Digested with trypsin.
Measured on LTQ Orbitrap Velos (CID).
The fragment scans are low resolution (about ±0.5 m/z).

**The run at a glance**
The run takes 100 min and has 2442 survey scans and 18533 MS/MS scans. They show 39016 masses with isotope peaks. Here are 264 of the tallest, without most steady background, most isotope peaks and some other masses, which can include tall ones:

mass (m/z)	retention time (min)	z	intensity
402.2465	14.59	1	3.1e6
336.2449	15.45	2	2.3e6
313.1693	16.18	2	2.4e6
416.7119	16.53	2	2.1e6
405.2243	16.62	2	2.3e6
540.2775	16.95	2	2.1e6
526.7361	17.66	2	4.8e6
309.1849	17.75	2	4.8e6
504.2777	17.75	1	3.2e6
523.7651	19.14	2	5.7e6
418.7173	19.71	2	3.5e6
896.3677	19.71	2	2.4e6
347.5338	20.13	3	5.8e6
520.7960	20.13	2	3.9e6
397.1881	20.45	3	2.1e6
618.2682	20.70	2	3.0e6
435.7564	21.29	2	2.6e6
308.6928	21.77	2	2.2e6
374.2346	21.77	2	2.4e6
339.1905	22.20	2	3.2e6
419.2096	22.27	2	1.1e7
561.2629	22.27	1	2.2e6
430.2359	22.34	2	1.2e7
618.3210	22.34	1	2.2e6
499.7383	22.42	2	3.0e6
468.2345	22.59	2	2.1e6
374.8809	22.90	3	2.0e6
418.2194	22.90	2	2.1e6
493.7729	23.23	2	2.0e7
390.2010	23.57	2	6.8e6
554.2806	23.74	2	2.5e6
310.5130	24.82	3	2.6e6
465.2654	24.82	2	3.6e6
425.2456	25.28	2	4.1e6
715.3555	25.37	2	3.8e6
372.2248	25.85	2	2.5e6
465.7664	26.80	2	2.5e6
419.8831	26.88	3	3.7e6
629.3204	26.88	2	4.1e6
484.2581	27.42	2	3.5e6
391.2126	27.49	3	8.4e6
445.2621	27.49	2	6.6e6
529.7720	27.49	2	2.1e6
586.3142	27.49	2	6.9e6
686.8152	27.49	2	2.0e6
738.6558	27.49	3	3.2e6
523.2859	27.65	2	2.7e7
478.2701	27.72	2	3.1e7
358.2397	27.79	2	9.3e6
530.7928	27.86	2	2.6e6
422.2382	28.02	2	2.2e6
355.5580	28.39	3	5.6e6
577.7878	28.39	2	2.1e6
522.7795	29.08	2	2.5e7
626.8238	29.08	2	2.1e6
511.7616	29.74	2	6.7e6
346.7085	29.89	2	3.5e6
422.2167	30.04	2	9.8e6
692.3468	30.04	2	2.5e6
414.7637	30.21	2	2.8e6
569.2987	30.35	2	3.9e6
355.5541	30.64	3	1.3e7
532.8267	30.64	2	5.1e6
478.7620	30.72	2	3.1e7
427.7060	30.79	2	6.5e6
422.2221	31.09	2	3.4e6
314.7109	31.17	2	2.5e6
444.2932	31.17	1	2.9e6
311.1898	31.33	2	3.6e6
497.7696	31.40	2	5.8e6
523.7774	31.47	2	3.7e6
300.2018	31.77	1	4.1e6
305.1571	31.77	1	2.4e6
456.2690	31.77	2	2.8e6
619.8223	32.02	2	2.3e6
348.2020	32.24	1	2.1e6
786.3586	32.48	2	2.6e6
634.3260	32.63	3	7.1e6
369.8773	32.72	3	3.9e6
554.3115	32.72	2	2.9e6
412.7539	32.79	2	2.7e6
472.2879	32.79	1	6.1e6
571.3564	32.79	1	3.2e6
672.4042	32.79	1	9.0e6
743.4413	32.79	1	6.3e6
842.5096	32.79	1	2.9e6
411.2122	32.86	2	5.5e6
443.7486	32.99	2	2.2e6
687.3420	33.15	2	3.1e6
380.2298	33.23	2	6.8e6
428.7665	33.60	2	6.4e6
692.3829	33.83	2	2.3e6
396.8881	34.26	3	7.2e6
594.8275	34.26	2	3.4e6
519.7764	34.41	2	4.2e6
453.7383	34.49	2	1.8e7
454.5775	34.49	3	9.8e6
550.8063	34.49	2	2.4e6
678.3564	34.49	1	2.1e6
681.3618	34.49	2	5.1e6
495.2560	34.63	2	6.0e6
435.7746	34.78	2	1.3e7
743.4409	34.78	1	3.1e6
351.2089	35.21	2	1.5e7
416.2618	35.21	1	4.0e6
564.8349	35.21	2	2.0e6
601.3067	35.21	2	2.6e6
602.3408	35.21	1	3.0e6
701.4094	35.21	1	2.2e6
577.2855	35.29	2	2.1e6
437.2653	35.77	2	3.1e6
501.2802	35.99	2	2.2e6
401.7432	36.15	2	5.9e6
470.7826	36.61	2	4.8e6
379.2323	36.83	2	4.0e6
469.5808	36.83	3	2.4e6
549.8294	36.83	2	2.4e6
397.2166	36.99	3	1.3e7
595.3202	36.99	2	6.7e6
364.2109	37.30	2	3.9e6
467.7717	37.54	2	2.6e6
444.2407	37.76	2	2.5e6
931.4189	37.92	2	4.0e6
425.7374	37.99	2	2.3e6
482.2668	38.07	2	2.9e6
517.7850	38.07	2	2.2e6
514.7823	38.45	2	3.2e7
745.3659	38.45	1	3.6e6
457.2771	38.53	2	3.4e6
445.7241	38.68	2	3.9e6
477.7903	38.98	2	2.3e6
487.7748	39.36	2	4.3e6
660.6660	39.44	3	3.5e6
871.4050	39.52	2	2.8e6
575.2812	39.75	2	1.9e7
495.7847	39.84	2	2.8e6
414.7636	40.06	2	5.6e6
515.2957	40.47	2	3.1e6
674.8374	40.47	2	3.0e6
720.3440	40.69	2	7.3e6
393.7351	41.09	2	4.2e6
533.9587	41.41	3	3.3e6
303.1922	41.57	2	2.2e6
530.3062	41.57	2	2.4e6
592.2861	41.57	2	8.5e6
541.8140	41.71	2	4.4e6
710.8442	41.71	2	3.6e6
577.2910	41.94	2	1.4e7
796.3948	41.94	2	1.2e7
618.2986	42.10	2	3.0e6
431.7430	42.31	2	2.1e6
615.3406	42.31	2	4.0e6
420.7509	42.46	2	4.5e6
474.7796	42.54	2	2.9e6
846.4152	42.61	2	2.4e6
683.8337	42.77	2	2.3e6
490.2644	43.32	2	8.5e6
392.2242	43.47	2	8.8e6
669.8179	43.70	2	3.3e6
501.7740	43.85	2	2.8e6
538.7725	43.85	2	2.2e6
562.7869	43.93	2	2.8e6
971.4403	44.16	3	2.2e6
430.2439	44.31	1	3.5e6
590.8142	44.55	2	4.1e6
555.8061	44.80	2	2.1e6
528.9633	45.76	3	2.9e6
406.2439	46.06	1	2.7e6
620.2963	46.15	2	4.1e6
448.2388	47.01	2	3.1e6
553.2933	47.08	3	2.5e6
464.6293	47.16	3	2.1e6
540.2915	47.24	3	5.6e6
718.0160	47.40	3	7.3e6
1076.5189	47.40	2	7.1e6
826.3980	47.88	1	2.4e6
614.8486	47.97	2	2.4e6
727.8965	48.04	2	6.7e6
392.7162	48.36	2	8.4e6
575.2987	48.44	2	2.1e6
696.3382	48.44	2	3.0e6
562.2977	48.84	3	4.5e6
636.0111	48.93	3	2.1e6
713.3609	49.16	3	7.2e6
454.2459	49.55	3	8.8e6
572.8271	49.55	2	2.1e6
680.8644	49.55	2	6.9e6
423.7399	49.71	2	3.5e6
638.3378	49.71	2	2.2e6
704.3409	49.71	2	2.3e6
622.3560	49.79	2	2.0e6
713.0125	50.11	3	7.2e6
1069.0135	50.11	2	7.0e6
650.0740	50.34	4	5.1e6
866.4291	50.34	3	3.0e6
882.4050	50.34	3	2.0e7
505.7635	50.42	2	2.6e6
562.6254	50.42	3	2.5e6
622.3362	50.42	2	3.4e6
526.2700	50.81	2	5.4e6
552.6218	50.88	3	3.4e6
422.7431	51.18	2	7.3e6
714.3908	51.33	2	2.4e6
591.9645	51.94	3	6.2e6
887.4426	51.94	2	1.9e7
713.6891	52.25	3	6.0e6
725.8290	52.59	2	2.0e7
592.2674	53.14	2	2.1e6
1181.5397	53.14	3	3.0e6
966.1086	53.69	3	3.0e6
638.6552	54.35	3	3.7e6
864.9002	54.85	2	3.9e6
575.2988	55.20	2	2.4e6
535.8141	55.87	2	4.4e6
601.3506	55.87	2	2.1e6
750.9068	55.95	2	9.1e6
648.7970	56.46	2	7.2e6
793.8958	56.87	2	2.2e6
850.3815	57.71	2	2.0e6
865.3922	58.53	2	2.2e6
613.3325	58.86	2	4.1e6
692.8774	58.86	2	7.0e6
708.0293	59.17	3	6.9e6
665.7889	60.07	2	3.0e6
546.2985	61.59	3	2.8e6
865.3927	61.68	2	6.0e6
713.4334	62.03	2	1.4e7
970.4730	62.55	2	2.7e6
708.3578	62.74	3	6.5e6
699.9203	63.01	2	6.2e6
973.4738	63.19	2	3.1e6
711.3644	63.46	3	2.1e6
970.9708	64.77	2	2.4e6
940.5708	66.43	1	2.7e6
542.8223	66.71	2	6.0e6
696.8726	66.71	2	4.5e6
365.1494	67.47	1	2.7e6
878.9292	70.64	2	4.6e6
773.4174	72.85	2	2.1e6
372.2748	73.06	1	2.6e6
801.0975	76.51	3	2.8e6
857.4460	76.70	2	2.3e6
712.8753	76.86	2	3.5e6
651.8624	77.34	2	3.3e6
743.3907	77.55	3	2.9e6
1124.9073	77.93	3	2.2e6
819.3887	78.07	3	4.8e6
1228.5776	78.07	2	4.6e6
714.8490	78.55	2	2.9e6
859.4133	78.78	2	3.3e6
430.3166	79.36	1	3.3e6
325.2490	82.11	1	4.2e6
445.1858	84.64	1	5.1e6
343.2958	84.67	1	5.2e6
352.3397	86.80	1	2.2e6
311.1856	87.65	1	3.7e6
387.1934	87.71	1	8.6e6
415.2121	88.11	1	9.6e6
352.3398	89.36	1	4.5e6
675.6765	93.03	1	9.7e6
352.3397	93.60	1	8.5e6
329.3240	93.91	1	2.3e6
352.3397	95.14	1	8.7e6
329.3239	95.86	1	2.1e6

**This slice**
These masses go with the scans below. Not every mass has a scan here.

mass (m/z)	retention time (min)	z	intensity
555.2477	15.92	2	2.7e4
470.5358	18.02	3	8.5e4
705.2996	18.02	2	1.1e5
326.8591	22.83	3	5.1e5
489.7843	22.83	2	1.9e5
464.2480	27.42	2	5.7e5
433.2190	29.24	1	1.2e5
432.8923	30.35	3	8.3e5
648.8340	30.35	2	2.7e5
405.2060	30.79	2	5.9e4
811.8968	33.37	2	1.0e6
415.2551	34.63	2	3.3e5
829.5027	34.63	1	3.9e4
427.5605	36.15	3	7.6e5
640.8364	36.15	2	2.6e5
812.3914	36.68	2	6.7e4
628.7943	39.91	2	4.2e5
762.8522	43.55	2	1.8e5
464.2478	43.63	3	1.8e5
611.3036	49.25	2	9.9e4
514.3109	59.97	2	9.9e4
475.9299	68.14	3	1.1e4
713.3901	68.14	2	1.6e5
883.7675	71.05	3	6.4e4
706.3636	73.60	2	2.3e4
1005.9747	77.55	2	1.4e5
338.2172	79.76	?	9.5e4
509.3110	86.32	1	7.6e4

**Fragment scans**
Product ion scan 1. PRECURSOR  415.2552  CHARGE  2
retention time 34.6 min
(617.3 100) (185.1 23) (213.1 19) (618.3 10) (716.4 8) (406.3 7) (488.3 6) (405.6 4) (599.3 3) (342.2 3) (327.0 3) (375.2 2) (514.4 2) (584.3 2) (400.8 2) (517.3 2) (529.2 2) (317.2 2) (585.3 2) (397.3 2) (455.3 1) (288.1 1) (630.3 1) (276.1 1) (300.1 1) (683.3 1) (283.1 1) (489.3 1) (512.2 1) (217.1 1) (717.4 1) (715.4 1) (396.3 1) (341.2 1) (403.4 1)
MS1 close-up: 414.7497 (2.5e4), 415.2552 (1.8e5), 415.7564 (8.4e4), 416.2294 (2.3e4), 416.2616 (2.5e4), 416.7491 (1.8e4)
Assignment: LVQ[Deamidated]IVEK [near certain]
Peak identities:
ion	m/z
y3	375.2
y4	488.3
y5	617.3
y6	716.4
b2	213.1
b3	342.2
y5-18	599.3
a2	185.1
precursor-18(2+)	406.3
y4+i	489.3
y5+i	618.3
y6+i	717.4

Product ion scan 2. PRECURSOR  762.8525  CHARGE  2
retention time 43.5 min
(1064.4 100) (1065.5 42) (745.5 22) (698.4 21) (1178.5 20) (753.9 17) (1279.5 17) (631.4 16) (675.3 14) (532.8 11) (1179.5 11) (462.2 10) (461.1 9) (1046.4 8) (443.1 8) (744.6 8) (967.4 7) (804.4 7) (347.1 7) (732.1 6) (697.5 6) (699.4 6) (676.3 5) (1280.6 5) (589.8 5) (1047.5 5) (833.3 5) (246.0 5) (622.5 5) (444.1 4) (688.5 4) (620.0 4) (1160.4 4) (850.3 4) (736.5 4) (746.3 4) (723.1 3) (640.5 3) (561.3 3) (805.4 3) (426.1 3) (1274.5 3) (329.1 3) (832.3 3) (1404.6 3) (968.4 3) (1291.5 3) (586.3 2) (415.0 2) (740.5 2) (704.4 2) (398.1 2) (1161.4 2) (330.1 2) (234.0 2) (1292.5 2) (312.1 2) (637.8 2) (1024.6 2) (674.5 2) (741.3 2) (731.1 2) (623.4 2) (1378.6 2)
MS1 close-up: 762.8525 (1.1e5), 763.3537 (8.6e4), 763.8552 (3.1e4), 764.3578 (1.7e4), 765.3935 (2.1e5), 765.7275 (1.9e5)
Assignment: MNTNPYENVDLSK [near certain]
Peak identities:
ion	m/z
y2	234.0
y4	462.2
y5	561.3
y6	675.3
y7	804.4
y8	967.4
y9	1064.4
y9(2+)	532.8
y10(2+)	589.8
y11	1279.5
y11(2+)	640.5
b2	246.0
b3	347.1
b4	461.1
b7	850.3
b11	1291.5
b12	1378.6
y11-18(2+)	631.4
b3-18	329.1
b4-18	443.1
b7-18	832.3
b7-17	833.3
b9-17	1046.4
b11-17	1274.5
b10 or y10	1178.5
precursor-18(2+)	753.9
y6+i	676.3
y7+i	805.4
y8+i	968.4
y9+i	1065.5
y11+i	1280.6
b11+i	1292.5

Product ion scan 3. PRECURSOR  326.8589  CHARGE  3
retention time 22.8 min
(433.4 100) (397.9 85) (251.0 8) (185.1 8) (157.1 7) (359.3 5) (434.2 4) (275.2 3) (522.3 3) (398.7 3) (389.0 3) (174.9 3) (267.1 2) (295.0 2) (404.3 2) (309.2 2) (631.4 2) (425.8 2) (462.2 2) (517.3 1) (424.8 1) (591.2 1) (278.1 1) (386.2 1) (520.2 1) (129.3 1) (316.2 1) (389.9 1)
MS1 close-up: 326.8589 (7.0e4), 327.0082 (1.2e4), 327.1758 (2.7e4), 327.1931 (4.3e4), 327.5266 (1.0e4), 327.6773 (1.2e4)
Assignment: LAYNIEKK [near certain]
Peak identities:
ion	m/z
y2	275.2
y3	404.3
y4	517.3
y5	631.4
y6(2+)	397.9
y7(2+)	433.4
b2	185.1
b4	462.2
y4-17(2+)	251.0
a2	157.1

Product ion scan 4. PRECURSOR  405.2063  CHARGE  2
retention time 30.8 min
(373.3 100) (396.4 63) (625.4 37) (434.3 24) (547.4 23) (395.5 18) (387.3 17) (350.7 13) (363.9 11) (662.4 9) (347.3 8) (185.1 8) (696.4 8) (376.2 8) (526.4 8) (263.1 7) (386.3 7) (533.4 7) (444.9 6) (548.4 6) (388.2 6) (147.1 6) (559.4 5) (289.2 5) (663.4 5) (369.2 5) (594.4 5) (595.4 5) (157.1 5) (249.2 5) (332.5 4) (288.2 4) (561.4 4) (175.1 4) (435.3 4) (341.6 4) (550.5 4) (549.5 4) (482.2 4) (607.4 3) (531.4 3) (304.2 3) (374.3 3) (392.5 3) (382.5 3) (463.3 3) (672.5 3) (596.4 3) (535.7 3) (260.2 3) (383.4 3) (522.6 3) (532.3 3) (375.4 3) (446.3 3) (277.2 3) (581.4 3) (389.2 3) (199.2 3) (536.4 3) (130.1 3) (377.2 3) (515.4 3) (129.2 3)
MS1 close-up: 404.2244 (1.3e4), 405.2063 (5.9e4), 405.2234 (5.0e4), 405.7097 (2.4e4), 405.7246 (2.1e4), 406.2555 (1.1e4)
Assignment: unassigned

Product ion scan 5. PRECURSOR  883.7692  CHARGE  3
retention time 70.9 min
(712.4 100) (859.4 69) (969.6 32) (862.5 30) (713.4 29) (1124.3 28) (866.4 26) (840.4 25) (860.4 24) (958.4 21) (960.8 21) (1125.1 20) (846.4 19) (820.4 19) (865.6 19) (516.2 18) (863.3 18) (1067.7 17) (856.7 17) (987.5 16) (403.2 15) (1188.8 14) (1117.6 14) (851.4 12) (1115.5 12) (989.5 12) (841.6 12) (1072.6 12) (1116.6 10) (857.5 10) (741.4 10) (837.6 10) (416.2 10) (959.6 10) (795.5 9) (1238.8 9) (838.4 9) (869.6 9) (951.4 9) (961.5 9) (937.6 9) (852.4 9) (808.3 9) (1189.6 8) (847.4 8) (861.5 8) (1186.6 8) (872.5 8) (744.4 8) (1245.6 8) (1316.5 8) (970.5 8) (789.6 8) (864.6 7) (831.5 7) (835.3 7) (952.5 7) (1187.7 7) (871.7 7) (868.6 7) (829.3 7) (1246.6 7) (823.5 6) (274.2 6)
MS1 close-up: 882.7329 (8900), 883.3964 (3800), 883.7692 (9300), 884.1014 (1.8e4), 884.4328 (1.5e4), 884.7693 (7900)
Assignment: TGKEPLDVFEEAM[Oxidation]NNVM[Oxidation]PVLEVR [near certain]
Peak identities:
ion	m/z
y2	274.2
y3	403.2
y4	516.2
y6	712.4
y7	859.4
y8	958.4
y9	1072.6
y10	1186.6
y19(2+)	1117.6
b4	416.2
b7	741.4
b8	840.4
b9	987.5
b11	1245.6
b12	1316.5
b14(2+)	789.6
b15(2+)	846.4
b17(2+)	969.6
b19(2+)	1067.7
b20(2+)	1124.3
b21(2+)	1188.8
b20-17(2+) or b20-18(2+)	1115.5
y6+i	713.4
b8+i	841.6
y7+i	860.4
y8+i	959.6
y10+i	1187.7
b11+i	1246.6

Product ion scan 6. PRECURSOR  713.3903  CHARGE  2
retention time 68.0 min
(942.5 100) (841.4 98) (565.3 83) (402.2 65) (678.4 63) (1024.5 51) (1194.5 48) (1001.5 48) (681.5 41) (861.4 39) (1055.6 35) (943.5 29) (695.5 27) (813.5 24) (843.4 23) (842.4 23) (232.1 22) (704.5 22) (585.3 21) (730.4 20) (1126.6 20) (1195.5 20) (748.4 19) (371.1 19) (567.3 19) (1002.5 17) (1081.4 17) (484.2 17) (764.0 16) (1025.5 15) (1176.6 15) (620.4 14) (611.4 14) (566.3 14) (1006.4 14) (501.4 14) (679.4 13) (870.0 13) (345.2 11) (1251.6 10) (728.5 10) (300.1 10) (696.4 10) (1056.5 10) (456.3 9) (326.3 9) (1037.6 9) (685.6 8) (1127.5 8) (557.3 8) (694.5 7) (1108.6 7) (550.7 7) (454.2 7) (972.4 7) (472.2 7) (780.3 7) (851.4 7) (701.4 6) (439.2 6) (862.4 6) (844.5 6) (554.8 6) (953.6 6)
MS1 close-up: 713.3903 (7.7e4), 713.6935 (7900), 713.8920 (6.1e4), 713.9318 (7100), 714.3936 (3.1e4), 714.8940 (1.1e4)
Assignment: GEIALTYIYGIGR [near certain]
Peak identities:
ion	m/z
y2	232.1
y3	345.2
y4	402.2
y5	565.3
y6	678.4
y7	841.4
y8	942.5
y8(2+)	472.2
y9	1055.6
y10	1126.6
y11(2+)	620.4
b3	300.1
b4	371.1
b5	484.2
b6	585.3
b7	748.4
b8	861.4
b9	1024.5
b10	1081.4
b11	1194.5
b12	1251.6
y9-18	1037.6
y10-18	1108.6
y10-18(2+)	554.8
y11-18(2+)	611.4
b6-18	567.3
b7-18	730.4
b8-18	843.4
b11-18	1176.6
a5	456.3
a6	557.3
precursor-18(2+)	704.5
y5+i	566.3
y6+i	679.4
y7+i	842.4
b8-18+i	844.5
b8+i	862.4
y8+i	943.5
b9+i	1025.5
y9+i	1056.5
y10+i	1127.5
b11+i	1195.5

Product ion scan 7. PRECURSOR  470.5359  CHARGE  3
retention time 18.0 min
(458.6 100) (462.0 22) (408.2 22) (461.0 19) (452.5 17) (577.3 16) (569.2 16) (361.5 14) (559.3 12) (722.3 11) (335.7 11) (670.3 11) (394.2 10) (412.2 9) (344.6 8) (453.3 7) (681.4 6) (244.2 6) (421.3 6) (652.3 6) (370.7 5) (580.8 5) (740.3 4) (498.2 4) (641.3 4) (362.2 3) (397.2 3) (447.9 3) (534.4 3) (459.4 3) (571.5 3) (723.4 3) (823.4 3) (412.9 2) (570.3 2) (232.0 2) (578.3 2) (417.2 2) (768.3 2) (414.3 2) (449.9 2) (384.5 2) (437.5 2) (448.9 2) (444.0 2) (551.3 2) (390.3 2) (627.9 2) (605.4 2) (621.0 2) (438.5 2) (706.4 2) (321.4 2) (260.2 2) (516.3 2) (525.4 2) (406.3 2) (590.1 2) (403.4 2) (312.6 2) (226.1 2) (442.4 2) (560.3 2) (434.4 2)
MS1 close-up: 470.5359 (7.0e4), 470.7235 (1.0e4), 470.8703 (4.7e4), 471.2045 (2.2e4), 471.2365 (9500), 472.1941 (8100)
Assignment: HGSDTATYDTEGR [near certain]
Peak identities:
ion	m/z
y5	577.3
y6	740.3
y6(2+)	370.7
y7(2+)	421.3
b4	397.2
b5	498.2
b6	569.2
b7	670.3
b7(2+)	335.7
b8(2+)	417.2
y5-18	559.3
y6-18	722.3
y7-18	823.4
y7-18(2+)	412.2
b6-18	551.3
b7-18	652.3
b8-18(2+)	408.2
y5-18+i	560.3
b6+i	570.3
y5+i	578.3

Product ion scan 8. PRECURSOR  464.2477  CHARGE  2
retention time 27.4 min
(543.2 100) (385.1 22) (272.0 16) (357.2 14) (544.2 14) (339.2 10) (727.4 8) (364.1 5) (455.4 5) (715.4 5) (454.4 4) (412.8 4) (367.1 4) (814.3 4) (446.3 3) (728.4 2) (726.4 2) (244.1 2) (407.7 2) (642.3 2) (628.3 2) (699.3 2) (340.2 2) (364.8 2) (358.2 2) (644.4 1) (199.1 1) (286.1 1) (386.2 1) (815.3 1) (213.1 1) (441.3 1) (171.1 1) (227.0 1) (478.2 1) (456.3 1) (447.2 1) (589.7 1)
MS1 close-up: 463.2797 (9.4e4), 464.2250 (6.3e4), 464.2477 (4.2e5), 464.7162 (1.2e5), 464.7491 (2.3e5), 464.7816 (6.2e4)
Assignment: [Acetyl]-AASLASTHK [likely] / VEGVPNQGK [long shot]
Different peptides fit this precursor.
Peak identities for the first candidate:
ion	m/z
y5	543.2
y8	814.3
y8(2+)	407.7
b3	272.0
y7-17	726.4
a3	244.1
a4	357.2
y3 or b4	385.1
precursor-18(2+)	455.4
y5+i	544.2
y8+i	815.3

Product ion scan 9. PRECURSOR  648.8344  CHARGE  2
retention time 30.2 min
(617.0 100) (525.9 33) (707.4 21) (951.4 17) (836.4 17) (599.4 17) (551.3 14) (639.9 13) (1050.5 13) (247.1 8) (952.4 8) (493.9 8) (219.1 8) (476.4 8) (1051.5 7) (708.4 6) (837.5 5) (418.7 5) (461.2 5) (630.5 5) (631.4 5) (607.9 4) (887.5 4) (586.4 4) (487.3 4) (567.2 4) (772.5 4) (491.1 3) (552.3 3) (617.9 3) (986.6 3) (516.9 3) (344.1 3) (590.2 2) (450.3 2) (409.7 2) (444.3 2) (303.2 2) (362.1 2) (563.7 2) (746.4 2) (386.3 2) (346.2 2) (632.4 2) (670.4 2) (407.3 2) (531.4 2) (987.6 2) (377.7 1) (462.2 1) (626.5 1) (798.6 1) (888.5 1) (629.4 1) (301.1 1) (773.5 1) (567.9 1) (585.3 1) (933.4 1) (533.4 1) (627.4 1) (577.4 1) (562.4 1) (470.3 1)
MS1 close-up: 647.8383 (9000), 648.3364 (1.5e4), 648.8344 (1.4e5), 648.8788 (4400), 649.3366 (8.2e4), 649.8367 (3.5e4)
Assignment: VFVDEGVTM[Oxidation]KR [near certain]
Peak identities:
ion	m/z
y3	450.3
y4	551.3
y6	707.4
y7	836.4
y7(2+)	418.7
y8	951.4
y8(2+)	476.4
y9	1050.5
y9(2+)	525.9
y10(2+)	599.4
b2	247.1
b4	461.2
b5	590.2
a2	219.1
precursor-18(2+)	639.9
b4+i	462.2
y4+i	552.3
y6+i	708.4
y7+i	837.5
y8+i	952.4
y9+i	1051.5

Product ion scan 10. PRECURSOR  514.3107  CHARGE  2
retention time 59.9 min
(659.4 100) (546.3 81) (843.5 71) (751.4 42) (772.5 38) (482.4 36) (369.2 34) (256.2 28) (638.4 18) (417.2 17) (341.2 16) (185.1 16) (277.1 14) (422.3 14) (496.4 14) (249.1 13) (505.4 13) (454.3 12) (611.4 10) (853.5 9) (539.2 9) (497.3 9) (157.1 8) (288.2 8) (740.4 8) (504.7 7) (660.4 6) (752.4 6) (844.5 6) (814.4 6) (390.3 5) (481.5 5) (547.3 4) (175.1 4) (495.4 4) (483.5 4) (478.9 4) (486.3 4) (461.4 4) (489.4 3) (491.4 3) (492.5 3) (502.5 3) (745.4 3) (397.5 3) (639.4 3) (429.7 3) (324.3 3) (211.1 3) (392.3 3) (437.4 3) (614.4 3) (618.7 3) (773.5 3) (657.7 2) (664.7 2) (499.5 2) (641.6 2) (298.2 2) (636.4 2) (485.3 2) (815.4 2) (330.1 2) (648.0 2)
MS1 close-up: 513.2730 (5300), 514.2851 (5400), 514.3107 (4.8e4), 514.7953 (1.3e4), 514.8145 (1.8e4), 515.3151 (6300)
Assignment: LAAILEELR [near certain]
Peak identities:
ion	m/z
y1	175.1
y2	288.2
y3	417.2
y4	546.3
y5	659.4
y6	772.5
y7	843.5
y7(2+)	422.3
b2	185.1
b3	256.2
b4	369.2
b5	482.4
b6	611.4
b7	740.4
b8	853.5
a4	341.2
a5	454.3
y1-18 or a2	157.1
precursor-18(2+)	505.4
b5+i	483.5
y4+i	547.3
y5+i	660.4
y6+i	773.5
y7+i	844.5

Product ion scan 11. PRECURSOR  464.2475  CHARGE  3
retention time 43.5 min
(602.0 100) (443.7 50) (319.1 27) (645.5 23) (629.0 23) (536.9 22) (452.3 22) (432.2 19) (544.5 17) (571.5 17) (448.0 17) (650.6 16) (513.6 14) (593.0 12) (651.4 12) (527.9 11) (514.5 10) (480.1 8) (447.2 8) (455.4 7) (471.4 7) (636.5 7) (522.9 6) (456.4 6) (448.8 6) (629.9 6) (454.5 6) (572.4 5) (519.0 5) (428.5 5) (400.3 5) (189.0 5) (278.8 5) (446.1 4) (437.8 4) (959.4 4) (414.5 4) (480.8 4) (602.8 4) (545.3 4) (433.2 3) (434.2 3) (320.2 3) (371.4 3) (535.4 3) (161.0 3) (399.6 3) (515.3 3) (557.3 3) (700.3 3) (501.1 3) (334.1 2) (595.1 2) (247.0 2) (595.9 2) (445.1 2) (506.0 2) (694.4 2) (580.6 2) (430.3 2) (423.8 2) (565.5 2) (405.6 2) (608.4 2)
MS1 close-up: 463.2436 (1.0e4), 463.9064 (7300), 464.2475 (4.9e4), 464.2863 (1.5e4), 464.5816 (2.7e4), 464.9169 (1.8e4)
Assignment: FVAMNSVPIAWR [toss-up]
Peak identities:
ion	m/z
y3	432.2
y6(2+)	371.4
b2	247.0
b9	959.4
b9(2+)	480.1
y3+i	433.2

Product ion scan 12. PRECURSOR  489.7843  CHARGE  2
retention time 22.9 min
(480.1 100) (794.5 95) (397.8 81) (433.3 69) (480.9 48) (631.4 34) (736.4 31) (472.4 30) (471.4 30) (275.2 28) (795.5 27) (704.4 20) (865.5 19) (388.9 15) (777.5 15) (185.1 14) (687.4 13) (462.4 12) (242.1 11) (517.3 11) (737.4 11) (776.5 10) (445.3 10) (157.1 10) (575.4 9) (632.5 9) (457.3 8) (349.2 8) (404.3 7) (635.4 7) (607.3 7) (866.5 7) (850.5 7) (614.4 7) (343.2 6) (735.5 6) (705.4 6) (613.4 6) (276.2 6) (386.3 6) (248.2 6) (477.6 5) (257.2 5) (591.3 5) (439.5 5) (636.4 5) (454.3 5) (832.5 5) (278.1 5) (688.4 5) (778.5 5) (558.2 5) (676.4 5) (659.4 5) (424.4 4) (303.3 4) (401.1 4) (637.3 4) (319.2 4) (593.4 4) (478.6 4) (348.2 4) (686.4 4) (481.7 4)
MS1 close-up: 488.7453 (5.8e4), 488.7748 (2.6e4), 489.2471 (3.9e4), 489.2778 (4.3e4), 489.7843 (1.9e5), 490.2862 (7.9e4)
Same neutral mass as scan 3, in a different charge state and at about the same time. Recurring here: that scan's b2, b4, y2, y3, y4, y5, y6(2+) and y7(2+).
Assignment: LAYNIEKK [near certain]
Peak identities:
ion	m/z
y2	275.2
y3	404.3
y4	517.3
y5	631.4
y6	794.5
y6(2+)	397.8
y7	865.5
y7(2+)	433.3
b2	185.1
b3	348.2
b4	462.4
b5	575.4
b6	704.4
b7	832.5
y2-18	257.2
y3-18	386.3
y5-18	613.4
y5-17	614.4
y6-18	776.5
y6-17	777.5
y6-18(2+)	388.9
b4-17	445.3
b6-18	686.4
b6-17	687.4
a2	157.1
a6	676.4
y5+i	632.5
b6-17+i	688.4
b6+i	705.4
y6-17+i	778.5
y6+i	795.5
y7+i	866.5

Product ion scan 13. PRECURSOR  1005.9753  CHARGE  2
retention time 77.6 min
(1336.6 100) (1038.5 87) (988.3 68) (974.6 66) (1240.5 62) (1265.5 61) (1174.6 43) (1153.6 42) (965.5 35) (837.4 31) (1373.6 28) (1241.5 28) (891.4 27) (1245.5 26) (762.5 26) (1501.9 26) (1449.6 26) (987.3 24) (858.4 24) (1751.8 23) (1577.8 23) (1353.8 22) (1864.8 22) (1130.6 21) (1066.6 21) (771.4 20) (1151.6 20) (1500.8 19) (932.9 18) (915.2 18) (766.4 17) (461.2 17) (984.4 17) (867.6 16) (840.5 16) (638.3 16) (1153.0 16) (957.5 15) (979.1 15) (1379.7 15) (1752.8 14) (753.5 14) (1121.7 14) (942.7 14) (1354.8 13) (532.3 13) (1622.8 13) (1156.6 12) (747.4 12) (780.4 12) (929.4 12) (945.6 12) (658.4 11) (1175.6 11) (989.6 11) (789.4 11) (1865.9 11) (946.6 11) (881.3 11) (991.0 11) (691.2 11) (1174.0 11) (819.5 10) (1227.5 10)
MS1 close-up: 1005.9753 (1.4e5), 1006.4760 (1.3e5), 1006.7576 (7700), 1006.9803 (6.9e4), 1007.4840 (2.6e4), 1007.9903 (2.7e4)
Assignment: FESFFLSSTQAQQSYLQ [near certain]
Peak identities:
ion	m/z
y5	638.3
y6	766.4
y7	837.4
y8	965.5
y9	1066.6
y10	1153.6
y11	1240.5
y12	1353.8
y13	1500.8
b5	658.4
b6	771.4
b7	858.4
b8	945.6
b10	1174.6
b11	1245.5
b12	1373.6
b13	1501.9
b15	1751.8
b16	1864.8
y12-17	1336.6
b6-18	753.5
b7-18	840.5
b10-18	1156.6
b11-18	1227.5
b10+i	1175.6
y11+i	1241.5
y12+i	1354.8
b15+i	1752.8
b16+i	1865.9

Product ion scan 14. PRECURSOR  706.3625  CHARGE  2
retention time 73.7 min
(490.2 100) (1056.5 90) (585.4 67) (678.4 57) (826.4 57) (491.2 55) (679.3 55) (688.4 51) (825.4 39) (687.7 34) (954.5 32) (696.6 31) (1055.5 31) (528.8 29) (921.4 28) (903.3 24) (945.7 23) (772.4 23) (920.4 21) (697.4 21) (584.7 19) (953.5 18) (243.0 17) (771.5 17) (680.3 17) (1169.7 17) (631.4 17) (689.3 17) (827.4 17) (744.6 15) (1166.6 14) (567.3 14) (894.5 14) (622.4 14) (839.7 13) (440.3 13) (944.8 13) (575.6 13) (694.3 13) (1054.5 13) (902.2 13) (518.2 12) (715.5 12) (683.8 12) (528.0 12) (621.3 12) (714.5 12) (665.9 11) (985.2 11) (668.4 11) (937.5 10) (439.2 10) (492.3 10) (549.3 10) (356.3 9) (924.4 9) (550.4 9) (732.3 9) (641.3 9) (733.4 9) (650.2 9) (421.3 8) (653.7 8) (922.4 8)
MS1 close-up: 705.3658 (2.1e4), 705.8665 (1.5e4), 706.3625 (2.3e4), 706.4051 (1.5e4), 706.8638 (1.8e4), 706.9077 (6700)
Assignment: ELLTQFGMPFAR via the M+2 peak [very likely]
Peak identities:
ion	m/z
y4	490.2
y5	621.3
y6	678.4
y7	825.4
y8	953.5
y9	1054.5
b2	243.0
b3	356.3
b5	585.4
b6	732.3
b8	920.4
b4-18	439.2
b5-18	567.3
b7-17	772.4
b8-17	903.3
precursor-18(2+)	696.6

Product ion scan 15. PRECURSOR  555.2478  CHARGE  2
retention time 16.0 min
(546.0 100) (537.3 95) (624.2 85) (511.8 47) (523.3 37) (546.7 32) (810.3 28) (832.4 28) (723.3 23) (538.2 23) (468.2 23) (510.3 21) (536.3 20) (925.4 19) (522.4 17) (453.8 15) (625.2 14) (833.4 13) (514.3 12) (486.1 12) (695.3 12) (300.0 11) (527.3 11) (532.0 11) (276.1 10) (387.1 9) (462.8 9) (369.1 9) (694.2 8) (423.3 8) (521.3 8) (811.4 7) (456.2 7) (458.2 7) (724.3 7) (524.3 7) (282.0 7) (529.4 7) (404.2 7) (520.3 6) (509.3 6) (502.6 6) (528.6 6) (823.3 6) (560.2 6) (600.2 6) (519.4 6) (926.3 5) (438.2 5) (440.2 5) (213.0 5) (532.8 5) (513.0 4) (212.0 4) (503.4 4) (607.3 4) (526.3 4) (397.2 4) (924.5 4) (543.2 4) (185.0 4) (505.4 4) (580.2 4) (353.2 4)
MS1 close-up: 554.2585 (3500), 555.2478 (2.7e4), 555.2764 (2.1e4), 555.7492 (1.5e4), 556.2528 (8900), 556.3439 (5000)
Assignment: SPDSVNSM[Oxidation]TR [near certain]
Peak identities:
ion	m/z
y2	276.1
y3	423.3
y4	510.3
y5	624.2
y6	723.3
y7	810.3
y8	925.4
y9(2+)	511.8
b2	185.0
b3	300.0
b4	387.1
b5	486.1
b6	600.2
b3-18	282.0
b4-18	369.1
b5-18	468.2
a5	458.2
precursor-18(2+)	546.0
y5+i	625.2
y6+i	724.3
y7+i	811.4
y8+i	926.3

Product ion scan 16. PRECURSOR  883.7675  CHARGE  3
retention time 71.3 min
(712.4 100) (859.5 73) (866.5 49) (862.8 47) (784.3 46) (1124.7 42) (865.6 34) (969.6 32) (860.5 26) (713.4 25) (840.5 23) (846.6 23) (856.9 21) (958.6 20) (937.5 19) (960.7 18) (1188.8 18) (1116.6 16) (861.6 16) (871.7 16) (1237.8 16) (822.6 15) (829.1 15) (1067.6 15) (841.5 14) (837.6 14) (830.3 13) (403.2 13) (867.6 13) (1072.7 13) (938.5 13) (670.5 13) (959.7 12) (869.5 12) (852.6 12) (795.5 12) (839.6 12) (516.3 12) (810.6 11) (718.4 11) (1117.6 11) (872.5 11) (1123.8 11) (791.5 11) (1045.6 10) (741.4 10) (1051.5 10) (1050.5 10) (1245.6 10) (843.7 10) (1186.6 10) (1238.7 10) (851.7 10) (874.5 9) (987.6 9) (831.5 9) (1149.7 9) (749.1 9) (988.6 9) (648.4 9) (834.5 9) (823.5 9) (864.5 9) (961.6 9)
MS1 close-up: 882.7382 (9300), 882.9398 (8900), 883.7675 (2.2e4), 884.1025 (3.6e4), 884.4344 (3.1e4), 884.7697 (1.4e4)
Same precursor as scan 5 and at about the same time. Recurring here: that scan's b21(2+), y3, y4, y6, y7, y8, y9 and y10.
Assignment: TGKEPLDVFEEAM[Oxidation]NNVM[Oxidation]PVLEVR [near certain]
Peak identities:
ion	m/z
y3	403.2
y4	516.3
y6	712.4
y7	859.5
y8	958.6
y9	1072.7
y10	1186.6
b7	741.4
b8	840.5
b9	987.6
b10	1116.6
b11	1245.6
b15(2+)	846.6
b17(2+)	969.6
b19(2+)	1067.6
b21(2+)	1188.8
b15-18(2+)	837.6
y6+i	713.4
y7+i	860.5
y8+i	959.7

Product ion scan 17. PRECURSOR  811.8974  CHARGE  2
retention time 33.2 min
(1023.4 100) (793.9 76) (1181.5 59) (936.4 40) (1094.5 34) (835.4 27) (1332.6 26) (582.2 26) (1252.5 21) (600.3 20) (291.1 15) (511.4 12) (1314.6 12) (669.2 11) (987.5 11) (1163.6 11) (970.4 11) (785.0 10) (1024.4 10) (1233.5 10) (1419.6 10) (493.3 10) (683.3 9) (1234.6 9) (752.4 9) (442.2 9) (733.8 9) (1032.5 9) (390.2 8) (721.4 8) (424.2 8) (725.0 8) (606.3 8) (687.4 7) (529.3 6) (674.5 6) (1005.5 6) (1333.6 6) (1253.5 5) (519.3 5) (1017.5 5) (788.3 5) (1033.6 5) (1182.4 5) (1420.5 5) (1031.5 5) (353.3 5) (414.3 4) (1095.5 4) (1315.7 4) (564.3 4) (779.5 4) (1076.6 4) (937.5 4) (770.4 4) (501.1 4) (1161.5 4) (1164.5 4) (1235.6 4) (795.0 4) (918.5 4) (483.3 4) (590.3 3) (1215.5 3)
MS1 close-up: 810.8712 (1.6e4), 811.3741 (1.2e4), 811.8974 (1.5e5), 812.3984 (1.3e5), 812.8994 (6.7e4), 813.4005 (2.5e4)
Assignment: GVTLASASTNDSEVSGK [near certain]
Peak identities:
ion	m/z
y3	291.1
y4	390.2
y5	519.3
y6	606.3
y7	721.4
y8	835.4
y9	936.4
y10	1023.4
y11	1094.5
y12	1181.5
y13	1252.5
y14(2+)	683.3
y15(2+)	733.8
b5	442.2
b6	529.3
b7	600.3
b8	687.4
b9	788.3
b11	1017.5
b13	1233.5
b14	1332.6
b15	1419.6
y9-18	918.5
y10-18	1005.5
y12-18	1163.6
b4-18	353.3
b5-18	424.2
b6-18	511.4
b9-18	770.4
b13-18	1215.5
b14-18	1314.6
a5	414.3
b7-18 or y12-18(2+)	582.2
y9+i	937.5
y10+i	1024.4
y11+i	1095.5
y12+i	1182.4
b13+i	1234.6
y13+i	1253.5
b14+i	1333.6
b15+i	1420.5

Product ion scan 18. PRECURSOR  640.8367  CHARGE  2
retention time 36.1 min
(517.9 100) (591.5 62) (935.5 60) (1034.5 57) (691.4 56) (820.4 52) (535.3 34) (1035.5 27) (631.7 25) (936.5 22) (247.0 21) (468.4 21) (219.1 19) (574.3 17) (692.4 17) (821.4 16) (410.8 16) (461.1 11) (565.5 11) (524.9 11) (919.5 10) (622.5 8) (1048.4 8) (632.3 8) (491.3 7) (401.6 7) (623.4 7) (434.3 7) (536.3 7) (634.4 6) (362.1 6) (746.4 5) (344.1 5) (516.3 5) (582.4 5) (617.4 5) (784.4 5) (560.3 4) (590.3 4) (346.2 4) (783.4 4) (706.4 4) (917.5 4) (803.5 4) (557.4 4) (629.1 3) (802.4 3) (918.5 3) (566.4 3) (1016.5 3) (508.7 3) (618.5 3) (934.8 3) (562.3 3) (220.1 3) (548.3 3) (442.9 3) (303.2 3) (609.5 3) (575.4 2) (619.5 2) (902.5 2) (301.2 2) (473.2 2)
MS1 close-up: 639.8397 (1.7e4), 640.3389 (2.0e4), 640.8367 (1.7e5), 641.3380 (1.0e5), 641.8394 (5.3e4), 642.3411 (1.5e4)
Relative to scan 9, this peptide measures about 16.00 Da lighter. Shared peaks include scan 9's b2, b4 and b5. Moved by the same mass, divided by the ion's charge: scan 9's y3 to 434.3, y4 to 535.3, y6 to 691.4, y7 to 820.4, y7(2+) to 410.8.
Assignment: VFVDEGVTMKR [near certain]
Peak identities:
ion	m/z
y2	303.2
y3	434.3
y4	535.3
y5	634.4
y6	691.4
y7	820.4
y7(2+)	410.8
y8	935.5
y8(2+)	468.4
y9	1034.5
y9(2+)	517.9
y10(2+)	591.5
b2	247.0
b3	346.2
b4	461.1
b5	590.3
b7	746.4
y5-17	617.4
y7-18	802.4
y7-17	803.5
y8-18	917.5
y9-18	1016.5
a2	219.1
a5	562.3
precursor-18(2+)	631.7
y4+i	536.3
y6+i	692.4
y7+i	821.4
y8+i	936.5
y9+i	1035.5

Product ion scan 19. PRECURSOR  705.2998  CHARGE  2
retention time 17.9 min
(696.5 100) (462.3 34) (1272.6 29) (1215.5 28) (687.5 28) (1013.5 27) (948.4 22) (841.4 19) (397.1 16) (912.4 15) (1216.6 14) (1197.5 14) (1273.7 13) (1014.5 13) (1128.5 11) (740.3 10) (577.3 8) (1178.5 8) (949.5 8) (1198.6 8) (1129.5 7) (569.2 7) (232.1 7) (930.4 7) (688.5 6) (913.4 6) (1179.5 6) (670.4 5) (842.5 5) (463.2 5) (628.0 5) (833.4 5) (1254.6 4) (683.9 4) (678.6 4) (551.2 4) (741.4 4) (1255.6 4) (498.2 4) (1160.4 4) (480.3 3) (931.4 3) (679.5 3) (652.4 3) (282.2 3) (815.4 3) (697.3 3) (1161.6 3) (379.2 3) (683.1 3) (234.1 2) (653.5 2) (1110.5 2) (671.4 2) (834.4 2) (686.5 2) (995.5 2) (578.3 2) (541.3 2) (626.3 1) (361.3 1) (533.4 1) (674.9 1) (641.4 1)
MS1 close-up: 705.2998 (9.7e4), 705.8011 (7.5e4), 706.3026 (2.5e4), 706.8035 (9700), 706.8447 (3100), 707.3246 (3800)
Same neutral mass as scan 7, at another charge and at about the same time. The peaks in common include that scan's b4, b5, b6, b7, y5 and y6.
Assignment: HGSDTATYDTEGR [near certain]
Peak identities:
ion	m/z
y2	232.1
y3	361.3
y4	462.3
y5	577.3
y6	740.3
y7	841.4
y8	912.4
y9	1013.5
y10	1128.5
y11	1215.5
y12	1272.6
b3	282.2
b4	397.1
b5	498.2
b6	569.2
b7	670.4
b8	833.4
b9	948.4
b11	1178.5
y9-18	995.5
y10-18	1110.5
y11-18	1197.5
y12-18	1254.6
b4-18	379.2
b5-18	480.3
b6-18	551.2
b7-18	652.4
b8-18	815.4
b9-18	930.4
b11-18	1160.4
precursor-18(2+)	696.5
y4+i	463.2
y5+i	578.3
b7+i	671.4
y6+i	741.4
b8+i	834.4
y7+i	842.5
y8+i	913.4
b9+i	949.5
y9+i	1014.5
y10+i	1129.5
b11-18+i	1161.6
b11+i	1179.5
y11+i	1216.6
y12+i	1273.7

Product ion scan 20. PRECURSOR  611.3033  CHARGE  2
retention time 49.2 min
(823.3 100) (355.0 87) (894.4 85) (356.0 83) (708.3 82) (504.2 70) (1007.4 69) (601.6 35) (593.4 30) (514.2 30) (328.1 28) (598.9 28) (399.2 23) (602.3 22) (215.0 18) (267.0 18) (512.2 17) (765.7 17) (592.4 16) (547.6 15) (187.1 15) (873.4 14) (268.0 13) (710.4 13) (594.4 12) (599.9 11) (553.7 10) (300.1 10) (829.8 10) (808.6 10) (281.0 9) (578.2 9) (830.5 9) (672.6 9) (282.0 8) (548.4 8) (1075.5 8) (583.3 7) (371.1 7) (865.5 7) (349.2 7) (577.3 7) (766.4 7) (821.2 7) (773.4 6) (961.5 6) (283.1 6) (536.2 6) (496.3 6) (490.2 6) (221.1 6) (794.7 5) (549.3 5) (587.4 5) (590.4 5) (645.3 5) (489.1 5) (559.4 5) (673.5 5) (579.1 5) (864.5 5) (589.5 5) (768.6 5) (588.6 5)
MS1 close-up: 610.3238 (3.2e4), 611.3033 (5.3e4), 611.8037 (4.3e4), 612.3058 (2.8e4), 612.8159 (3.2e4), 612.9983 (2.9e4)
Assignment: DVLADPVYN[Deamidated]SK [very likely]
Peak identities:
ion	m/z
y3	349.2
y4	512.2
y6	708.3
y6(2+)	355.0
y7	823.3
y8	894.4
y9	1007.4
y9(2+)	504.2
b2	215.0
b3	328.1
b4	399.2
b5	514.2
b7	710.4
b8	873.4
b10	1075.5
b5-18	496.3
a2	187.1
a3	300.1
a6	583.3
precursor-18(2+)	602.3

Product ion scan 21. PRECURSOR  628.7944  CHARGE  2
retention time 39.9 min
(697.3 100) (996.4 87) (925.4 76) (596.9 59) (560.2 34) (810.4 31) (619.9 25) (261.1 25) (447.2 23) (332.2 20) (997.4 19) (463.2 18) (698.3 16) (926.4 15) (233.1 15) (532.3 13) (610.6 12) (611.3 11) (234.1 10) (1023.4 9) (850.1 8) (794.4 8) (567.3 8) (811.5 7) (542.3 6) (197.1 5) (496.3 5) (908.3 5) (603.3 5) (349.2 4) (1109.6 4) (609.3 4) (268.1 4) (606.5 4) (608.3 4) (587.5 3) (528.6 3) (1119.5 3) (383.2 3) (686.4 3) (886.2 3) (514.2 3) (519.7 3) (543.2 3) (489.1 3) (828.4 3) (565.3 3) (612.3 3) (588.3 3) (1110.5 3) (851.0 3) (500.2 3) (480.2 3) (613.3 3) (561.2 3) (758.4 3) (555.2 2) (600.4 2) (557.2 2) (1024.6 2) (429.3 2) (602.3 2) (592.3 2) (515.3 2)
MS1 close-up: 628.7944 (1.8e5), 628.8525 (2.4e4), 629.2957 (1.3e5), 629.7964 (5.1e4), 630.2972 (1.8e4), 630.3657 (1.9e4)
Assignment: M[Oxidation]LADIAYNDSK [near certain]
Peak identities:
ion	m/z
y2	234.1
y4	463.2
y6	697.3
y7	810.4
y8	925.4
y9	996.4
y10	1109.6
y10(2+)	555.2
b2	261.1
b3	332.2
b4	447.2
b5	560.2
b7	794.4
b9	1023.4
y5-18	608.3
y5-17	609.3
b5-18	542.3
a2	233.1
a5	532.3
a6	603.3
precursor-18(2+)	619.9
b5-18+i	543.2
b5+i	561.2
y6+i	698.3
y7+i	811.5
y8+i	926.4
y9+i	997.4
b9+i	1024.6

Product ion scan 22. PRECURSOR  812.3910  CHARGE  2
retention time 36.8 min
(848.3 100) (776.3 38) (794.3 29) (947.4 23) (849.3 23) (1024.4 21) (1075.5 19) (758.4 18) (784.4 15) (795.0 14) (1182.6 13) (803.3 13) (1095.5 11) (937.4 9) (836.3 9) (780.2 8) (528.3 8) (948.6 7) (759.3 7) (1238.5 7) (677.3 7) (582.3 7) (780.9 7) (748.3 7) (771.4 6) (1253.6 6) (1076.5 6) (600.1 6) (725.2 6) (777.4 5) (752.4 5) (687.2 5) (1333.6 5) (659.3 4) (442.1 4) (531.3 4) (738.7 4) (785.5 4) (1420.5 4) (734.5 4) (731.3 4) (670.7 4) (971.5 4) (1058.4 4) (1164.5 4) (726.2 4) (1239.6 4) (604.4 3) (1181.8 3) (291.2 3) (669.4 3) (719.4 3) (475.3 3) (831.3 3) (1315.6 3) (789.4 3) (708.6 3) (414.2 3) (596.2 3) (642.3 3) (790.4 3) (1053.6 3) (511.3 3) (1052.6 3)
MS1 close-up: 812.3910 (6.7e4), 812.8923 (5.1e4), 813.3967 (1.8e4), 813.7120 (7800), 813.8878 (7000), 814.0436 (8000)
Relative to scan 17, the neutral mass is about 0.99 Da heavier. Recurring here: that scan's b5, b8 and y3.
Assignment: GVTLASASTN[Deamidated]DSEVSGK [very likely]
Peak identities:
ion	m/z
y3	291.2
y8	836.3
y9	937.4
y10	1024.4
y11	1095.5
y12	1182.6
y13	1253.6
y15(2+)	734.5
b5	442.1
b8	687.2
b14	1333.6
b15	1420.5
y12-18	1164.5
b6-18	511.3
b7-18	582.3
b8-18	669.4
b14-18	1315.6
a5	414.2
a8	659.3
precursor-18(2+)	803.3

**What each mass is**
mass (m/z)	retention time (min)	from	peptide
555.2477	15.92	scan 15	SPDSVNSM[Oxidation]TR
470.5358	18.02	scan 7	HGSDTATYDTEGR
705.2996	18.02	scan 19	HGSDTATYDTEGR
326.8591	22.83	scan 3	LAYNIEKK
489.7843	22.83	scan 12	LAYNIEKK
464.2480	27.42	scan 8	[Acetyl]-AASLASTHK (uncertain)
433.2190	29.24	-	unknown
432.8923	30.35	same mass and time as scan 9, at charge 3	VFVDEGVTM[Oxidation]KR
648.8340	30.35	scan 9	VFVDEGVTM[Oxidation]KR
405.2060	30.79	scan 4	unknown
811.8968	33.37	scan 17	GVTLASASTNDSEVSGK
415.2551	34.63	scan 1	LVQ[Deamidated]IVEK
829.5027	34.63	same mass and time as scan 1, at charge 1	LVQ[Deamidated]IVEK
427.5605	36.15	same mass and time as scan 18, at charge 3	VFVDEGVTMKR
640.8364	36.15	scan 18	VFVDEGVTMKR
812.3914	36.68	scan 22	GVTLASASTN[Deamidated]DSEVSGK
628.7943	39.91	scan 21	M[Oxidation]LADIAYNDSK
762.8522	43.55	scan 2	MNTNPYENVDLSK
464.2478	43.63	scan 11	FVAMNSVPIAWR (only a guess)
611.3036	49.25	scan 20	DVLADPVYN[Deamidated]SK
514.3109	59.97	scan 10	LAAILEELR
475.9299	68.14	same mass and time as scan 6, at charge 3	GEIALTYIYGIGR
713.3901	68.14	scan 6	GEIALTYIYGIGR
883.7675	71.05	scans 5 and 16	TGKEPLDVFEEAM[Oxidation]NNVM[Oxidation]PVLEVR
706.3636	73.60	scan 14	ELLTQFGMPFAR via the M+2 peak
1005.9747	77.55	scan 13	FESFFLSSTQAQQSYLQ
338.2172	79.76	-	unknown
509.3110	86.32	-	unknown